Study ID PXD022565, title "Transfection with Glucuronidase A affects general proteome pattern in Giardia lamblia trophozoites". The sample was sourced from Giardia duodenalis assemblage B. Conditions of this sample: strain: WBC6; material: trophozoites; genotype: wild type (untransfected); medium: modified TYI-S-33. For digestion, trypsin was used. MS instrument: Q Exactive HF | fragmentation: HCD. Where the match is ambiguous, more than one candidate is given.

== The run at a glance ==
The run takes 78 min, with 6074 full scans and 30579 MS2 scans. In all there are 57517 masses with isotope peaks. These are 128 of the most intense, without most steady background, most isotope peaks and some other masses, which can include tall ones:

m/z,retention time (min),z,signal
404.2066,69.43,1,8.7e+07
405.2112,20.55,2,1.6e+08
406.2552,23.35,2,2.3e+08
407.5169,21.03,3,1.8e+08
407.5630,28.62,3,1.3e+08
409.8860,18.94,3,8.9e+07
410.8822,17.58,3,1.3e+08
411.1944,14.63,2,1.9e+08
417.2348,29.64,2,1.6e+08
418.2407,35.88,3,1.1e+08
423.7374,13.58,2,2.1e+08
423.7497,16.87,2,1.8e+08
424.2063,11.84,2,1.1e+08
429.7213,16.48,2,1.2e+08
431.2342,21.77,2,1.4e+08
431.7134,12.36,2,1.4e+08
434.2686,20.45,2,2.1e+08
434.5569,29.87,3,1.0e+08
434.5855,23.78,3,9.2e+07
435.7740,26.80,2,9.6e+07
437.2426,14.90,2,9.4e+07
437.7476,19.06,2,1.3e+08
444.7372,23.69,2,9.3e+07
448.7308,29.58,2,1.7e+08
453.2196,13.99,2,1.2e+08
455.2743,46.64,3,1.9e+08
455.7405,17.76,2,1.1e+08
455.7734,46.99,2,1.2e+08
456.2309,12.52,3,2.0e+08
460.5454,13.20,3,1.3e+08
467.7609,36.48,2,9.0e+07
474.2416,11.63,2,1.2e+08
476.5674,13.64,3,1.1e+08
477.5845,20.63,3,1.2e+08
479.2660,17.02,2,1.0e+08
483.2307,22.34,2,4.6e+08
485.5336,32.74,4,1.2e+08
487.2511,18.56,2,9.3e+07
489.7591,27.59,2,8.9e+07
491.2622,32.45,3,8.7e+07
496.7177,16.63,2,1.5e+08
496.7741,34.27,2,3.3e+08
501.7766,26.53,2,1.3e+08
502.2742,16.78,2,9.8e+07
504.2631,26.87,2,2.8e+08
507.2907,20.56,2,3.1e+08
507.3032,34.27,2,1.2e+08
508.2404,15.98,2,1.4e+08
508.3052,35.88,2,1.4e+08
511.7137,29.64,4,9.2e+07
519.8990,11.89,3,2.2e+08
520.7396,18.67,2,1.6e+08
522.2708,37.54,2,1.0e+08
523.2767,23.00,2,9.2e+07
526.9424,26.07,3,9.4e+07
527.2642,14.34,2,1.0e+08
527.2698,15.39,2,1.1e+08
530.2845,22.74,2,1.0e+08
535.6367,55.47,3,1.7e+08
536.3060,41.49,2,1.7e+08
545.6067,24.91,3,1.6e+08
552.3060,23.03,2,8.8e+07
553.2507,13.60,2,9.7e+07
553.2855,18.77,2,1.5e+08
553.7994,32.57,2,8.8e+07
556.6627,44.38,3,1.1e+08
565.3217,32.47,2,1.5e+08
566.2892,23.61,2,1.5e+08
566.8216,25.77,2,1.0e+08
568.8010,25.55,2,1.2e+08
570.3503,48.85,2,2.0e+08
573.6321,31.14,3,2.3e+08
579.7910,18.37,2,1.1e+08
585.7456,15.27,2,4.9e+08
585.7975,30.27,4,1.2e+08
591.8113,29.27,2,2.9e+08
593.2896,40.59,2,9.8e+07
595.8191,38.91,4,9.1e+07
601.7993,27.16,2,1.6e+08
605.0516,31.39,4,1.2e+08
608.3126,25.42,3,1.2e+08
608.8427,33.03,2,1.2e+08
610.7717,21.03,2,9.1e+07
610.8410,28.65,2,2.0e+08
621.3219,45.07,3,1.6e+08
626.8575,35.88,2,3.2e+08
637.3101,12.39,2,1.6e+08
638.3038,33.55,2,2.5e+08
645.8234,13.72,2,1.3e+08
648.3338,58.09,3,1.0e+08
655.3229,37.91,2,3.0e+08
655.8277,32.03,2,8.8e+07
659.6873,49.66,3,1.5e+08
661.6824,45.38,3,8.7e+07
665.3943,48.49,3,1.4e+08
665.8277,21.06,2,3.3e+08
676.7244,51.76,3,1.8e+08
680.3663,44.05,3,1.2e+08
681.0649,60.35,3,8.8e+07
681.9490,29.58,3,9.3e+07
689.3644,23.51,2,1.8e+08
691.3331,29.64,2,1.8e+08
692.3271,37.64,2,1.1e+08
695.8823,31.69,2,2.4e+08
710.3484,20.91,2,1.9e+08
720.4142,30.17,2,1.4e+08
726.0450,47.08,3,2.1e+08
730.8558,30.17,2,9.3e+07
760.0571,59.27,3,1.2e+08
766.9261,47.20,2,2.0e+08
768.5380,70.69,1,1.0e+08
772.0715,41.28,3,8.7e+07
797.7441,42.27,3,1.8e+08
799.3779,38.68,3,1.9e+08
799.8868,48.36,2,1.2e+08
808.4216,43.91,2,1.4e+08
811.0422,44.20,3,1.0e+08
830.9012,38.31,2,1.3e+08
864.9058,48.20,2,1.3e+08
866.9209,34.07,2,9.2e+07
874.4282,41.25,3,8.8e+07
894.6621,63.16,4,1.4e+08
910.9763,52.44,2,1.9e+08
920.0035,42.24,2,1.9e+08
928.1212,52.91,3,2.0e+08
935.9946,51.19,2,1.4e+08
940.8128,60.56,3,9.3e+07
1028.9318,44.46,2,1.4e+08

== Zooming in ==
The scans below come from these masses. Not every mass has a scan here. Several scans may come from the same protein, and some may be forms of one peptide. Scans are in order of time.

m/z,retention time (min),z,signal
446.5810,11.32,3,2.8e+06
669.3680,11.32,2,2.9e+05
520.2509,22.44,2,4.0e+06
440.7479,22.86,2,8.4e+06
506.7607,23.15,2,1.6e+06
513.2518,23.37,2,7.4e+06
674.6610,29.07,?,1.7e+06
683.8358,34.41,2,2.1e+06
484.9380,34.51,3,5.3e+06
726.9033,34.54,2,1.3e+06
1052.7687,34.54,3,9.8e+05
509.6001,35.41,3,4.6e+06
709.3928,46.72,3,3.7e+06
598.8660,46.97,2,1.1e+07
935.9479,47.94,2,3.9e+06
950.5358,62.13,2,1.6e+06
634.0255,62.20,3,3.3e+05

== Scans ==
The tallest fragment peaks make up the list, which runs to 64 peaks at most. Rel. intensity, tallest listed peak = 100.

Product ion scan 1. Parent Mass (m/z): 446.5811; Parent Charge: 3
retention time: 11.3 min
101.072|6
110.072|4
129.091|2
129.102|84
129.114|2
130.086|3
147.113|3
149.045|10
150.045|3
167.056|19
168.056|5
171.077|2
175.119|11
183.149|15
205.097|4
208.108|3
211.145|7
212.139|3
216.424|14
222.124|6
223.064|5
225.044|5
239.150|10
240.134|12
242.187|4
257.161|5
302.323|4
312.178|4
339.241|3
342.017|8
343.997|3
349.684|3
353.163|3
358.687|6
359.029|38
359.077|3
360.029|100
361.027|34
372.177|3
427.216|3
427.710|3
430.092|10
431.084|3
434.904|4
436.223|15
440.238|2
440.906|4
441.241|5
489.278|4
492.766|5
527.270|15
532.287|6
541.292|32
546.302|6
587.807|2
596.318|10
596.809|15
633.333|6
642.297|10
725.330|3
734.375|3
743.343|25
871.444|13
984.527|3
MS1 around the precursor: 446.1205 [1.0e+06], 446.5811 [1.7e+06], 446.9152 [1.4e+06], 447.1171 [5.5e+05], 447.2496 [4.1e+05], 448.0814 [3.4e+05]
Labelled peaks:
175.119	y1 +R
312.178	y2 +H
440.238	y3 +Q
527.270	y4 +S
642.297	y5 +D
743.343	y6 +T
372.177	y6++
871.444	y7 +K
436.223	y7++
984.527	y8 +L
492.766	y8++
541.292	y9++ +P
257.161	b2 +KQ
725.330	y6-H2O
427.216	y7-H2O++
427.710	y7-NH3++
532.287	y9-H2O++
596.318	y10-H2O++
596.809	y10-NH3++
239.150	b2-H2O
240.134	b2-NH3
441.241	b8-NH3++
440.906	precursor-NH3+++
339.241	int(PLK)
101.072	immonium Q
110.072	immonium H
129.114	immonium R
ID: KQPLKTDSQHR
Estimated confidence: 99%
Protein: Pyruvate kinase (QR46_2469, A0A132NTY8)

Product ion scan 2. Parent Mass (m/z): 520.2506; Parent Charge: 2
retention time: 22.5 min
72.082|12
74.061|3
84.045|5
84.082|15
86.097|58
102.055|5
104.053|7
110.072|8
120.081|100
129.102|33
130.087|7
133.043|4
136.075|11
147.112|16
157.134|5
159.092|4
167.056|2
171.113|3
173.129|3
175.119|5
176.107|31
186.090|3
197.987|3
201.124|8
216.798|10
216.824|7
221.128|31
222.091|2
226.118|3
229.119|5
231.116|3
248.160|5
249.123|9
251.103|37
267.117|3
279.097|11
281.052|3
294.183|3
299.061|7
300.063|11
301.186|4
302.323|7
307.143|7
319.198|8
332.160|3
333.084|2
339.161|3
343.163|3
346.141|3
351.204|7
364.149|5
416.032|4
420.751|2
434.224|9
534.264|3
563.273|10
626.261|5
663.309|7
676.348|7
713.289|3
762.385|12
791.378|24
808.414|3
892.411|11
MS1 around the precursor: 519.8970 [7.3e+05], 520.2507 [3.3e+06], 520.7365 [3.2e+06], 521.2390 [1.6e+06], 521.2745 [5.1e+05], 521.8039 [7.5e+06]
Labelled peaks:
147.112	y1 +K
248.160	y2 +T
319.198	y3 +A
434.224	y4 +D
563.273	y5 +E
676.348	y6 +I
791.378	y7 +D
249.123	b2 +FT
364.149	b3 +D
129.102	y1-H2O
130.087	y1-NH3
301.186	y3-H2O
231.116	b2-H2O
346.141	b3-H2O
221.128	a2
201.124	int(DI-CO)
229.119	int(DI)
74.061	immonium T
84.045	immonium E-H2O
84.082	immonium K-NH3
86.097	immonium L/I
102.055	immonium E
120.081	immonium F
ID: FTDIEDATK
Estimated confidence: 99%
Protein: Pyruvate kinase (QR46_2469, A0A132NTY8)

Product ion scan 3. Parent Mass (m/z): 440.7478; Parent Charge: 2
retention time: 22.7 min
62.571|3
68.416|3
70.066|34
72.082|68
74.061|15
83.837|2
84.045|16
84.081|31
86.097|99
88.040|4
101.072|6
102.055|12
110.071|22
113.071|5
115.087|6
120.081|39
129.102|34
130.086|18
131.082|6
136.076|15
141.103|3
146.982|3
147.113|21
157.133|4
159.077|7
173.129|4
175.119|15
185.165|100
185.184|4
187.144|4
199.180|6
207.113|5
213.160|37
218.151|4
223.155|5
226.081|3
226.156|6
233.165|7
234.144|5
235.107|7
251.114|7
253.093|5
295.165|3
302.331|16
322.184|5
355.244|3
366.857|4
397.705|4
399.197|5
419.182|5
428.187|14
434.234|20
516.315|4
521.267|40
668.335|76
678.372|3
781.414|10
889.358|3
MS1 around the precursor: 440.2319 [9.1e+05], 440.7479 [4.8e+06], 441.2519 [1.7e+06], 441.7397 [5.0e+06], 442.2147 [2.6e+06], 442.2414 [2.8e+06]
Labelled peaks:
175.119	y1 +R
434.234	y4 +GTT
521.267	y5 +S
668.335	y6 +F
781.414	y7 +L
213.160	b2 +VL
185.165	a2
131.082	int(GT-CO)
159.077	int(GT)
207.113	int(FS-CO)
235.107	int(FS)
72.082	immonium V
74.061	immonium T
86.097	immonium L/I
120.081	immonium F
ID: VLFSGTTR
Estimated confidence: 99%
Protein: Pyruvate kinase (QR46_2469, A0A132NTY8)

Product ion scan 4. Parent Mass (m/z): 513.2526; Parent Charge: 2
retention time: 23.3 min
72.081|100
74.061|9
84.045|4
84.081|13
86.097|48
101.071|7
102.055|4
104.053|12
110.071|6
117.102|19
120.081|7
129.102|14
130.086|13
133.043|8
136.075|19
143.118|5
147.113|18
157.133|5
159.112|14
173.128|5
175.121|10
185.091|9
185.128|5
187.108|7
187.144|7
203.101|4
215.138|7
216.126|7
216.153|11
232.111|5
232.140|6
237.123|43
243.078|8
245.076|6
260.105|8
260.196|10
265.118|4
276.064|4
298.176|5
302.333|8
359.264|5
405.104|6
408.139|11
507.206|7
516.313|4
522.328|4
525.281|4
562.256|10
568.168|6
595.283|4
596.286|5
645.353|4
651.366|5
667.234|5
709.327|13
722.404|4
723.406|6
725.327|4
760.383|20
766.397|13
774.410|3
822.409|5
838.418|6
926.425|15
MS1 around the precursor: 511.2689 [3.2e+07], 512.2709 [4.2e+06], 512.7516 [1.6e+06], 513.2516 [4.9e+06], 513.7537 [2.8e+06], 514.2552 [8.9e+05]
Labelled peaks:
147.113	y1 +K
260.196	y2 +I
359.264	y3 +V
522.328	y4 +Y
651.366	y5 +E
766.397	y6 +D
926.425	y7 +C[Carbamidomethyl]
260.105	b2 +VC[Carbamidomethyl]
667.234	b5 +DEY
129.102	y1-H2O
130.086	y1-NH3
232.111	a2
405.104	int(C[Carbamidomethyl]DE)
408.139	int(DEY)
507.206	int(DEYV)
568.168	int(C[Carbamidomethyl]DEY)
72.081	immonium V
84.045	immonium E-H2O
84.081	immonium K-NH3
86.097	immonium L/I
102.055	immonium E
133.043	immonium C(cam)
136.075	immonium Y
ID: VC[Carbamidomethyl]DEYVIK
Estimated confidence: 99%
Protein: Pyruvate kinase (QR46_2469, A0A132NTY8)

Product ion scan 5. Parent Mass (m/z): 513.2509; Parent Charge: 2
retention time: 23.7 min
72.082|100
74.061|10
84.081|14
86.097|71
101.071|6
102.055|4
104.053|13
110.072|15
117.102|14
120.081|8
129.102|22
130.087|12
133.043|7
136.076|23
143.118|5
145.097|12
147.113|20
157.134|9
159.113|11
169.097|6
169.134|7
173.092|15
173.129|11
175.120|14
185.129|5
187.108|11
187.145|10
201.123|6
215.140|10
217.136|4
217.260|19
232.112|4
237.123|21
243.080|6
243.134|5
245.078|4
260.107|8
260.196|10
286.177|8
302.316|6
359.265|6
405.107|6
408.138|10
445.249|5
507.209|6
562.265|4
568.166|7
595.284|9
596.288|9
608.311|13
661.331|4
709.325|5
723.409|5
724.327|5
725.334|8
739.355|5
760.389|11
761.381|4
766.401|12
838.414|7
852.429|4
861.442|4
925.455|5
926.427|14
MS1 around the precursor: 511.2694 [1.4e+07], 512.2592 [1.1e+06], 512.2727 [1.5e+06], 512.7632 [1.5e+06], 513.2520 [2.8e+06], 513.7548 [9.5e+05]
Same precursor as scan 4 and at about the same time. The peaks in common include that scan's b2, y1, y2, y3, y6 and y7.
Labelled peaks:
147.113	y1 +K
260.196	y2 +I
359.265	y3 +V
766.401	y6 +DEY
926.427	y7 +C[Carbamidomethyl]
260.107	b2 +VC[Carbamidomethyl]
129.102	y1-H2O
130.087	y1-NH3
232.112	a2
405.107	int(C[Carbamidomethyl]DE)
408.138	int(DEY)
507.209	int(DEYV)
72.082	immonium V
84.081	immonium K-NH3
86.097	immonium L/I
102.055	immonium E
133.043	immonium C(cam)
136.076	immonium Y
ID: VC[Carbamidomethyl]DEYVIK
Estimated confidence: 99%
Protein: Pyruvate kinase (QR46_2469, A0A132NTY8)

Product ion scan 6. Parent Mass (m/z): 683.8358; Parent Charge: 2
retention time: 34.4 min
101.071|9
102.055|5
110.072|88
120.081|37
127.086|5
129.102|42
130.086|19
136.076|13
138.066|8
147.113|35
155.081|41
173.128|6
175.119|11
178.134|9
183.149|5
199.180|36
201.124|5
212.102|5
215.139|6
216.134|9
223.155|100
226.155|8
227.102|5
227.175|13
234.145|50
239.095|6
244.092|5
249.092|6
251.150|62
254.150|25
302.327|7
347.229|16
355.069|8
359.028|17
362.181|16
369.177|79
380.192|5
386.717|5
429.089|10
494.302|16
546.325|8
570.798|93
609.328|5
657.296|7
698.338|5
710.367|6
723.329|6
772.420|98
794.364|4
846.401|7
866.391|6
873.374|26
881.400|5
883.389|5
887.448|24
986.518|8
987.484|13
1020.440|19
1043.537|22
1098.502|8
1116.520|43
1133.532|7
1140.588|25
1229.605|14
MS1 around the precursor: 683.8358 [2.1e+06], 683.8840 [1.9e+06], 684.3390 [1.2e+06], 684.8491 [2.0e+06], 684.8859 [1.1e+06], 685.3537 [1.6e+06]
Labelled peaks:
147.113	y1 +K
234.145	y2 +S
347.229	y3 +L
494.302	y4 +F
609.328	y5 +D
710.367	y6 +T
987.484	y8 +NY
1116.520	y9 +E
1229.605	y10 +I
251.150	b2 +HI
380.192	b3 +E
657.296	b5 +NY
873.374	b7 +TD
1020.440	b8 +F
1133.532	b9 +L
129.102	y1-H2O
130.086	y1-NH3
216.134	y2-H2O
1098.502	y9-H2O
362.181	b3-H2O
223.155	a2
173.128	int(LS-CO)
201.124	int(LS)
244.092	int(EN)
102.055	immonium E
110.072	immonium H
120.081	immonium F
136.076	immonium Y
ID: HIENYTDFLSK
Estimated confidence: 99%
Protein: Pyruvate kinase (QR46_2469, A0A132NTY8)
Likely co-fragmented peptide: ILPGVDPEGAASIK [z=2] - b2 227.175, y6 546.325, y8 772.420, y9 887.448, y10 986.518, y11 1043.537, y12 1140.588

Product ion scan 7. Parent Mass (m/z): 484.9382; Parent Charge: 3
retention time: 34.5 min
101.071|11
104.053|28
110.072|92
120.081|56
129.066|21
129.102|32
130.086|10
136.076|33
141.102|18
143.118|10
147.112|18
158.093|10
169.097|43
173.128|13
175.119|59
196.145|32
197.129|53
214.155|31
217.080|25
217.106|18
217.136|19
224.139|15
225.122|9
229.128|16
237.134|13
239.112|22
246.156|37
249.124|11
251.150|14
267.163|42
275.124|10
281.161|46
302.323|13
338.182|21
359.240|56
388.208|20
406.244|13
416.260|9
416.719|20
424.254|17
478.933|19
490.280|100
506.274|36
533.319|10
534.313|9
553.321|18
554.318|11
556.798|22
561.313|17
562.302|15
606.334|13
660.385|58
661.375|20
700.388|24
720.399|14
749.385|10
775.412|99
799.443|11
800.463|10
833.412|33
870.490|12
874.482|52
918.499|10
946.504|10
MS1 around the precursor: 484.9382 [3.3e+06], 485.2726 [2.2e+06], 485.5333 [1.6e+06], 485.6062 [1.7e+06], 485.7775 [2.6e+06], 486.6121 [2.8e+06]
Labelled peaks:
175.119	y1 +R
246.156	y2 +A
359.240	y3 +I
490.280	y4 +M
660.385	y6 +GI
775.412	y7 +D
388.208	y7++
874.482	y8 +V
506.274	y9++ +H
556.798	y10++ +T
606.334	y11++ +V
158.093	y1-NH3
229.128	y2-NH3
237.134	y4-NH3++
224.139	b2-H2O
225.122	b2-NH3
424.254	b4-H2O
561.313	b5-H2O
562.302	b5-NH3
281.161	b5-H2O++
833.412	b8-NH3
416.719	b8-H2O++
946.504	b9-NH3
101.071	a1
214.155	a2
478.933	precursor-H2O+++
239.112	int(TH)
338.182	int(VTH)
104.053	immonium M
110.072	immonium H
ID: QIVTHVDGIMIAR
Estimated confidence: 99%
Protein: Pyruvate kinase (QR46_2469, A0A132NTY8)

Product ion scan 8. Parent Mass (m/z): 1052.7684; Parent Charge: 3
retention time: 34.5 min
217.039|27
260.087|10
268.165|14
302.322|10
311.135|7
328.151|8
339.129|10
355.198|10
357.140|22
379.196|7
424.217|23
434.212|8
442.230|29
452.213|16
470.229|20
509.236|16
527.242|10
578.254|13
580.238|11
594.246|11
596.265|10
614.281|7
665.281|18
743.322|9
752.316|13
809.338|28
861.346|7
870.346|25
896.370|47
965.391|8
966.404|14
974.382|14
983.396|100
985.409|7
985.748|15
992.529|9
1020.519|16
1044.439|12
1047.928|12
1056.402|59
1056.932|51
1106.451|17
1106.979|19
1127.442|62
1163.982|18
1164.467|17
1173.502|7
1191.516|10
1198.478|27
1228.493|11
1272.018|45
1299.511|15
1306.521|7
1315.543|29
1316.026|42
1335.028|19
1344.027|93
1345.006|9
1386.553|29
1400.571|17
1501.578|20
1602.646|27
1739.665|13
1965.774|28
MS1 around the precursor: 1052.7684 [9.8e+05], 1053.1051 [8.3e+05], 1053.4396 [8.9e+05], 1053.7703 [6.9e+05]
Labelled peaks:
434.212	y3 +C[Carbamidomethyl]VR
594.246	y4 +C[Carbamidomethyl]
665.281	y5 +A
752.316	y6 +S
809.338	y7 +G
896.370	y8 +S
1056.402	y9 +C[Carbamidomethyl]
1127.442	y10 +A
1198.478	y11 +A
1299.511	y12 +T
1386.553	y13 +S
1501.578	y14 +D
1602.646	y15 +T
1739.665	y16 +H
870.346	y16++
1965.774	y18 +PE
983.396	y18++
1056.932	y19++ +F
1106.451	y20++ +V
1163.982	y21++ +D
1228.493	y22++ +E
1272.018	y23++ +S
1315.543	y24++ +S
1344.027	y25++ +G
1400.571	y26++ +L
966.404	y27+++ +P
985.409	y28+++ +G
260.087	b3 +SDG
357.140	b4 +P
470.229	b5 +L
527.242	b6 +G
614.281	b7 +S
1044.439	b11
1191.516	b12 +F
861.346	y16-H2O++
974.382	y18-H2O++
1047.928	y19-H2O++
1306.521	y24-H2O++
1335.028	y25-H2O++
339.129	b4-H2O
452.213	b5-H2O
509.236	b6-H2O
596.265	b7-H2O
1173.502	b12-H2O
442.230	a5
268.165	int(GPL)
355.198	int(PLGS)
580.238	int(PEHTD)
985.748	y28+++ iso1
ID: SDGPLGSSEDVFPEHTDSTAAC[Carbamidomethyl]SGSAC[Carbamidomethyl]C[Carbamidomethyl]VR
Estimated confidence: 99%

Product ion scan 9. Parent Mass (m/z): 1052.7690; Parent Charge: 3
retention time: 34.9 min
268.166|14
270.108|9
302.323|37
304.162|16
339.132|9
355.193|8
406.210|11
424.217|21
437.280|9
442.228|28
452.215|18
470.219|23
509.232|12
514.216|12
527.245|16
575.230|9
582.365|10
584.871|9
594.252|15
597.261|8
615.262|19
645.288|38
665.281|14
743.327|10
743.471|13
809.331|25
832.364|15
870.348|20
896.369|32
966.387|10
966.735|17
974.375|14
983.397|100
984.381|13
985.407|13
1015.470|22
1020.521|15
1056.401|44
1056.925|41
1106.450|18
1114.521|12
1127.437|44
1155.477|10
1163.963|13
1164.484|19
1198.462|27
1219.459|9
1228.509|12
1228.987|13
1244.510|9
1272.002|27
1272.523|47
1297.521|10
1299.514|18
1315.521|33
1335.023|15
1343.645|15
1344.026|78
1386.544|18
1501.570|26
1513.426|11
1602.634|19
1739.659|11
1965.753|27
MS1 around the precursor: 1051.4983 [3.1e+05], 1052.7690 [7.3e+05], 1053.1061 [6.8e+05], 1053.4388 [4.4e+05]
The same precursor as scan 8 and at about the same time. The peaks in common include scan 8's y19++, y20++, y21++, y22++, y23++, y24++, y25++ and y28+++.
Labelled peaks:
594.252	y4
665.281	y5 +A
809.331	y7 +GS
896.369	y8 +S
1056.401	y9 +C[Carbamidomethyl]
1127.437	y10 +A
1198.462	y11 +A
1299.514	y12 +T
1386.544	y13 +S
1501.570	y14 +D
1602.634	y15 +T
1739.659	y16 +H
870.348	y16++
1965.753	y18 +PE
983.397	y18++
1056.925	y19++ +F
1106.450	y20++ +V
1163.963	y21++ +D
1228.509	y22++ +E
1272.002	y23++ +S
1315.521	y24++ +S
1344.026	y25++ +G
985.407	y28+++ +GPL
470.219	b5
527.245	b6 +G
974.375	y18-H2O++
1155.477	y21-NH3++
1335.023	y25-H2O++
339.132	b4-H2O
452.215	b5-H2O
509.232	b6-H2O
442.228	a5
270.108	int(DGP)
355.193	int(PLGS)
ID: SDGPLGSSEDVFPEHTDSTAAC[Carbamidomethyl]SGSAC[Carbamidomethyl]C[Carbamidomethyl]VR
Estimated confidence: 99%

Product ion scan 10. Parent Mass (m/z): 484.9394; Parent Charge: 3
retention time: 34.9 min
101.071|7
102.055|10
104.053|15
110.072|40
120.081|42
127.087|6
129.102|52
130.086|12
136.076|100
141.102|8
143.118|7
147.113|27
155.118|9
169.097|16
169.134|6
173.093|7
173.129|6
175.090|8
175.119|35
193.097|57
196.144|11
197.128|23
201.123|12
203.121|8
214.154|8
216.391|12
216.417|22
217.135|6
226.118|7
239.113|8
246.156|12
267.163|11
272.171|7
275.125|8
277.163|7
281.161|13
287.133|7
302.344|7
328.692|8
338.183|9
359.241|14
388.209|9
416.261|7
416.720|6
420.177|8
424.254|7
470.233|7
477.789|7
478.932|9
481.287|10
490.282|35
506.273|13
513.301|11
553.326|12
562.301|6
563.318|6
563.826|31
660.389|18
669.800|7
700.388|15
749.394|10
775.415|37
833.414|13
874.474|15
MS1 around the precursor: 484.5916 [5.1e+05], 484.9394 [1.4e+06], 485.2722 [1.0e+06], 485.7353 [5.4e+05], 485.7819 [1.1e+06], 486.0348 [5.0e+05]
The same precursor as scan 7 and at about the same time. The peaks in common include scan 7's y2, y3, y4, y6, y7, y7++, y8 and y9++.
Labelled peaks:
175.119	y1 +R
246.156	y2 +A
359.241	y3 +I
490.282	y4 +M
660.389	y6 +GI
775.415	y7 +D
388.209	y7++
874.474	y8 +V
506.273	y9++ +H
424.254	b4-H2O
562.301	b5-NH3
281.161	b5-H2O++
833.414	b8-NH3
416.720	b8-H2O++
101.071	a1
214.154	a2
478.932	precursor-H2O+++
338.183	int(VTH)
104.053	immonium M
110.072	immonium H
ID: QIVTHVDGIMIAR
Estimated confidence: 99%
Protein: Pyruvate kinase (QR46_2469, A0A132NTY8)

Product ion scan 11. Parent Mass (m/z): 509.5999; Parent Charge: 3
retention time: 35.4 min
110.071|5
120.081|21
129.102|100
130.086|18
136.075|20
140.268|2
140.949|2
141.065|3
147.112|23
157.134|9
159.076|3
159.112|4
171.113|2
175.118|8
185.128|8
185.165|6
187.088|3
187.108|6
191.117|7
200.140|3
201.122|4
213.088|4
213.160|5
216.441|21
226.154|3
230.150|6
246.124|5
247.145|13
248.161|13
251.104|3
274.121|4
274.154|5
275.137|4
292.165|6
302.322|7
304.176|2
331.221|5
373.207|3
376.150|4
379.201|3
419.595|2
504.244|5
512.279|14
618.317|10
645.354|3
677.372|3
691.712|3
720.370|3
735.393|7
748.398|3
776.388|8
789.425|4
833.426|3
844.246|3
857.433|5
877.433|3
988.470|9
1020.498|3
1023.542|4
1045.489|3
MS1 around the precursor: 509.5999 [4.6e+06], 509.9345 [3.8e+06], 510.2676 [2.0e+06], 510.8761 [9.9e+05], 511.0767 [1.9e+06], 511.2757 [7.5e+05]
Labelled peaks:
147.112	y1 +K
248.161	y2 +T
379.201	y3 +M
1023.542	y8
512.279	y8++
618.317	y10++ +PD
292.165	b2 +KY
504.244	b4 +PD
129.102	y1-H2O
130.086	y1-NH3
230.150	y2-H2O
274.154	b2-H2O
275.137	b2-NH3
376.150	int(YPD)
120.081	immonium F
136.075	immonium Y
ID: KYPDFRPMLMTK
Estimated confidence: 99%
Protein: Pyruvate kinase (QR46_2469, A0A132NTY8)

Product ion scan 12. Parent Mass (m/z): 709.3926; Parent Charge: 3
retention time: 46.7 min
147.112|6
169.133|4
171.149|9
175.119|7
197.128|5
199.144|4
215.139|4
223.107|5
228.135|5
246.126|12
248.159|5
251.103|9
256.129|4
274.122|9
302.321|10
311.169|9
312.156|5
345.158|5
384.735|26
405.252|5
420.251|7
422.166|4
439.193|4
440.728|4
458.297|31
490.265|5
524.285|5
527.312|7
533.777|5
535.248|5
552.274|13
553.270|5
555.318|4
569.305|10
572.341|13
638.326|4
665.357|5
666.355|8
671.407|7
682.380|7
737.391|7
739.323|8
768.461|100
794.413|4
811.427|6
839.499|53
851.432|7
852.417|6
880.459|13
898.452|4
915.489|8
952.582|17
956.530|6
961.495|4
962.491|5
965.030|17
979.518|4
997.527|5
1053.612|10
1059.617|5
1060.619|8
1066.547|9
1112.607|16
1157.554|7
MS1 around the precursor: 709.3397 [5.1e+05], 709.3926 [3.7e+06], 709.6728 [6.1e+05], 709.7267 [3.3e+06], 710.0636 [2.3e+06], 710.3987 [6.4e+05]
Labelled peaks: -
ID: unidentified

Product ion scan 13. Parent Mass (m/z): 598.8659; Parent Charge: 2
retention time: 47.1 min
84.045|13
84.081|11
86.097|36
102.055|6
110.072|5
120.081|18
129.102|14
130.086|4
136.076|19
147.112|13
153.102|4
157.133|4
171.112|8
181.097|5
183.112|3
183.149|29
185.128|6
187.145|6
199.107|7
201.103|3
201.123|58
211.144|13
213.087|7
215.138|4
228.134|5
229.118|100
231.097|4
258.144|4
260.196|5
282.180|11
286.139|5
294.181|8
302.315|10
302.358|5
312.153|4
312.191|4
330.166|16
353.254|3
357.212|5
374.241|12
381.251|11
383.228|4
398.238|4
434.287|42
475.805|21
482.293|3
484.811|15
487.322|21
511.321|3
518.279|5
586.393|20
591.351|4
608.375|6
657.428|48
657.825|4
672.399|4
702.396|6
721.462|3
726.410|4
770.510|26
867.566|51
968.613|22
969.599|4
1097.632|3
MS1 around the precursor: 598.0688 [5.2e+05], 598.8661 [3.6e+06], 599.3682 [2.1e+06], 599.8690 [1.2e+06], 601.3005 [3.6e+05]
Labelled peaks:
147.112	y1 +K
260.196	y2 +L
374.241	y3 +N
487.322	y4 +L
586.393	y5 +V
657.428	y6 +A
770.510	y7 +L
867.566	y8 +P
434.287	y8++
968.613	y9 +T
484.811	y9++
229.118	b2 +VE
330.166	b3 +T
129.102	y1-H2O
130.086	y1-NH3
357.212	y3-NH3
475.805	y9-H2O++
312.153	b3-H2O
201.123	a2
157.133	int(LA-CO)
171.112	int(AV)
181.097	int(TP-H2O)
183.149	int(PL-CO)
185.128	int(LA)
199.107	int(TP)
211.144	int(PL)
213.087	int(ET-H2O)
228.134	int(LN)
231.097	int(ET)
282.180	int(PLA)
294.181	int(TPL-H2O)
312.191	int(TPL)
381.251	int(PLAV)
383.228	int(TPLA)
398.238	int(AVLN)
608.375	int(PLAVLN)
84.045	immonium E-H2O
84.081	immonium K-NH3
86.097	immonium L/I
102.055	immonium E
ID: VETPLAVLNLK
Estimated confidence: 99%
Protein: Pyruvate kinase (QR46_2469, A0A132NTY8)

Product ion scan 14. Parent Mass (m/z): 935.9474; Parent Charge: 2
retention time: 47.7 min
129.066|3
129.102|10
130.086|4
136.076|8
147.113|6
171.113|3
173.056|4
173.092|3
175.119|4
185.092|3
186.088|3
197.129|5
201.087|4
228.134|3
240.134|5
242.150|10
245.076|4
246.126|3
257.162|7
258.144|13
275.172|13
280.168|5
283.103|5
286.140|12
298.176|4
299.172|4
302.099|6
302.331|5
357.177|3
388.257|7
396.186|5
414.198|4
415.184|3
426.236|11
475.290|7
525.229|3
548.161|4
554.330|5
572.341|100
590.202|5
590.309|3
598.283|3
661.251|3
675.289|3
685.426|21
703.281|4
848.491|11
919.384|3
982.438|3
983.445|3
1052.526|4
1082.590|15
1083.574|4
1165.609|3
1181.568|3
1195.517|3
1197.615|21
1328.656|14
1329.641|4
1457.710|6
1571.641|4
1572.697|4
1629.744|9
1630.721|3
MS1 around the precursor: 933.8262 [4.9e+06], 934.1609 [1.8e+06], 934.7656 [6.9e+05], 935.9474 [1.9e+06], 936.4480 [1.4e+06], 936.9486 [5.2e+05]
Labelled peaks:
147.113	y1 +K
275.172	y2 +Q
388.257	y3 +I
475.290	y4 +S
572.341	y5 +P
685.426	y6 +L
848.491	y7 +Y
1082.590	y9 +FS
1197.615	y10 +D
1328.656	y11 +M
1457.710	y12 +E
1629.744	y14 +GD
129.066	b2 +GA
242.150	b3 +L
299.172	b4 +G
414.198	b5 +D
129.102	y1-H2O
130.086	y1-NH3
257.162	y2-H2O
258.144	y2-NH3
554.330	y5-H2O
590.309	y10-H2O++
396.186	b5-H2O
525.229	b6-H2O
171.113	int(LG)
173.056	int(GD)
185.092	int(PS)
245.076	int(DE)
280.168	int(LPS-H2O)
286.140	int(LGD)
298.176	int(LPS)
302.099	int(GDE)
357.177	int(ALGD)
415.184	int(LGDE)
426.236	int(PSIQ)
136.076	immonium Y
ID: GALGDEMDFSYLPSIQK
Estimated confidence: 99%
Protein: Pyruvate kinase (QR46_2469, A0A132NTY8)

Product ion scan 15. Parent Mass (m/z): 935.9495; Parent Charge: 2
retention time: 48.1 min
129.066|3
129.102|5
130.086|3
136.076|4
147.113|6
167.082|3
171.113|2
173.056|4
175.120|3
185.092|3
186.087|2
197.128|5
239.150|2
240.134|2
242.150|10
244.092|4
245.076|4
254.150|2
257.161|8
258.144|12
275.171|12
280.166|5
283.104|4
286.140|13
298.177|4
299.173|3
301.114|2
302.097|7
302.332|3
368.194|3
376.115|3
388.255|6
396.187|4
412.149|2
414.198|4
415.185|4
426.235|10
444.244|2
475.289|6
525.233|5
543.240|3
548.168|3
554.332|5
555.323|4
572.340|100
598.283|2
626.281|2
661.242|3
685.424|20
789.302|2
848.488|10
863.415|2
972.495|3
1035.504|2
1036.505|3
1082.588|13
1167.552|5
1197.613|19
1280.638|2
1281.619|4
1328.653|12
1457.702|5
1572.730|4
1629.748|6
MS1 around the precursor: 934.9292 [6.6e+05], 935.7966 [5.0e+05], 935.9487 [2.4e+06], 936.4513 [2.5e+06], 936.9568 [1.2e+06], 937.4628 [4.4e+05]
Same precursor as scan 14 and at about the same time. Recurring here: scan 14's y5, y6, y7, y9, y10, y11, y12 and y14.
Labelled peaks:
147.113	y1 +K
275.171	y2 +Q
388.255	y3 +I
475.289	y4 +S
572.340	y5 +P
685.424	y6 +L
848.488	y7 +Y
1082.588	y9 +FS
1197.613	y10 +D
1328.653	y11 +M
1457.702	y12 +E
1572.730	y13 +D
1629.748	y14 +G
129.066	b2 +GA
242.150	b3 +L
299.173	b4 +G
414.198	b5 +D
543.240	b6 +E
789.302	b8 +MD
129.102	y1-H2O
130.086	y1-NH3
257.161	y2-H2O
258.144	y2-NH3
554.332	y5-H2O
396.187	b5-H2O
525.233	b6-H2O
167.082	int(PS-H2O)
171.113	int(LG)
173.056	int(GD)
185.092	int(PS)
245.076	int(DE)
280.166	int(LPS-H2O)
286.140	int(LGD)
298.177	int(LPS)
302.097	int(GDE)
376.115	int(DEM)
415.185	int(LGDE)
426.235	int(PSIQ)
136.076	immonium Y
ID: GALGDEMDFSYLPSIQK
Estimated confidence: 99%
Protein: Pyruvate kinase (QR46_2469, A0A132NTY8)

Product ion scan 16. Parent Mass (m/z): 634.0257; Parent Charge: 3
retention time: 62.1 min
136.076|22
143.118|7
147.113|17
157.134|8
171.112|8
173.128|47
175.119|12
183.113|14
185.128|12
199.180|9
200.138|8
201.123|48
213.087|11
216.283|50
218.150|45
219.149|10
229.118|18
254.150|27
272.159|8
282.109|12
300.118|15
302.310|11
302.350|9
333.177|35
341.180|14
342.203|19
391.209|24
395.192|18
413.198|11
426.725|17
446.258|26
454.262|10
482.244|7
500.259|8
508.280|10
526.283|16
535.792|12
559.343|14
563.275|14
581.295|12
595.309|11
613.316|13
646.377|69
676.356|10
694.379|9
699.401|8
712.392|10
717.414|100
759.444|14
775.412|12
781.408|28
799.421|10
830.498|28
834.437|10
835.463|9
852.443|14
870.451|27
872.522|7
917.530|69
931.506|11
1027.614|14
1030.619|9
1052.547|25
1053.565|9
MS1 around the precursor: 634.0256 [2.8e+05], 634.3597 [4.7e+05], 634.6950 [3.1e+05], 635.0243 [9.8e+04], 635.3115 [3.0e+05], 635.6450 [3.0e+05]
Labelled peaks:
147.113	y1 +K
218.150	y2 +A
333.177	y3 +D
446.258	y4 +L
559.343	y5 +I
646.377	y6 +S
717.414	y7 +A
830.498	y8 +L
917.530	y9 +S
1030.619	y10 +I
413.198	b4
526.283	b5 +I
613.316	b6 +S
712.392	b7 +V
799.421	b8 +S
870.451	b9 +A
200.138	y2-H2O
201.123	y2-NH3
699.401	y7-H2O
395.192	b4-H2O
508.280	b5-H2O
595.309	b6-H2O
694.379	b7-H2O
781.408	b8-H2O
852.443	b9-H2O
1052.547	b11-H2O
157.134	int(AI-CO)
185.128	int(AI)
213.087	int(PD)
229.118	int(LD)
254.150	int(SAI-H2O)
272.159	int(SAI)
282.109	int(PDS-H2O)
300.118	int(PDS)
342.203	int(ILD)
ID: LPDSISVSAISLASILDAK
Estimated confidence: 99%
Protein: Pyruvate kinase (QR46_2469, A0A132NTY8)

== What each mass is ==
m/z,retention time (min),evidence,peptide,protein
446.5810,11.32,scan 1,KQPLKTDSQHR,Pyruvate kinase (A0A132NTY8)
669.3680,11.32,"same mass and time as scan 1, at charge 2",KQPLKTDSQHR,Pyruvate kinase (A0A132NTY8)
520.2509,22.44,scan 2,FTDIEDATK,Pyruvate kinase (A0A132NTY8)
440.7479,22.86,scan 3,VLFSGTTR,Pyruvate kinase (A0A132NTY8)
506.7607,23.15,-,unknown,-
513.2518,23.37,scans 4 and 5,VC[Carbamidomethyl]DEYVIK,Pyruvate kinase (A0A132NTY8)
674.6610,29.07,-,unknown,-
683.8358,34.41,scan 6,HIENYTDFLSK,Pyruvate kinase (A0A132NTY8)
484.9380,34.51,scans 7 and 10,QIVTHVDGIMIAR,Pyruvate kinase (A0A132NTY8)
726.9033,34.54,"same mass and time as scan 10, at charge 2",QIVTHVDGIMIAR,Pyruvate kinase (A0A132NTY8)
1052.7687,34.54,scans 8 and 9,SDGPLGSSEDVFPEHTDSTAAC[Carbamidomethyl]SGSAC[Carbamidomethyl]C[Carbamidomethyl]VR,-
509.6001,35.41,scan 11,KYPDFRPMLMTK,Pyruvate kinase (A0A132NTY8)
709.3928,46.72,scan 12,unknown,-
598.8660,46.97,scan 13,VETPLAVLNLK,Pyruvate kinase (A0A132NTY8)
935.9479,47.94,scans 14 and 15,GALGDEMDFSYLPSIQK,Pyruvate kinase (A0A132NTY8)
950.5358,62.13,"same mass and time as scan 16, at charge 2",LPDSISVSAISLASILDAK,Pyruvate kinase (A0A132NTY8)
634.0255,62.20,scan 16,LPDSISVSAISLASILDAK,Pyruvate kinase (A0A132NTY8)

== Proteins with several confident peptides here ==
- Scans 1, 2, 3, 4, 5, 6, 7, 10, 11, 13, 14, 15 and 16: 10 peptides of Pyruvate kinase (QR46_2469, A0A132NTY8). These scans cover residues 258-321, 408-445 and 496-512 of its 665 residues.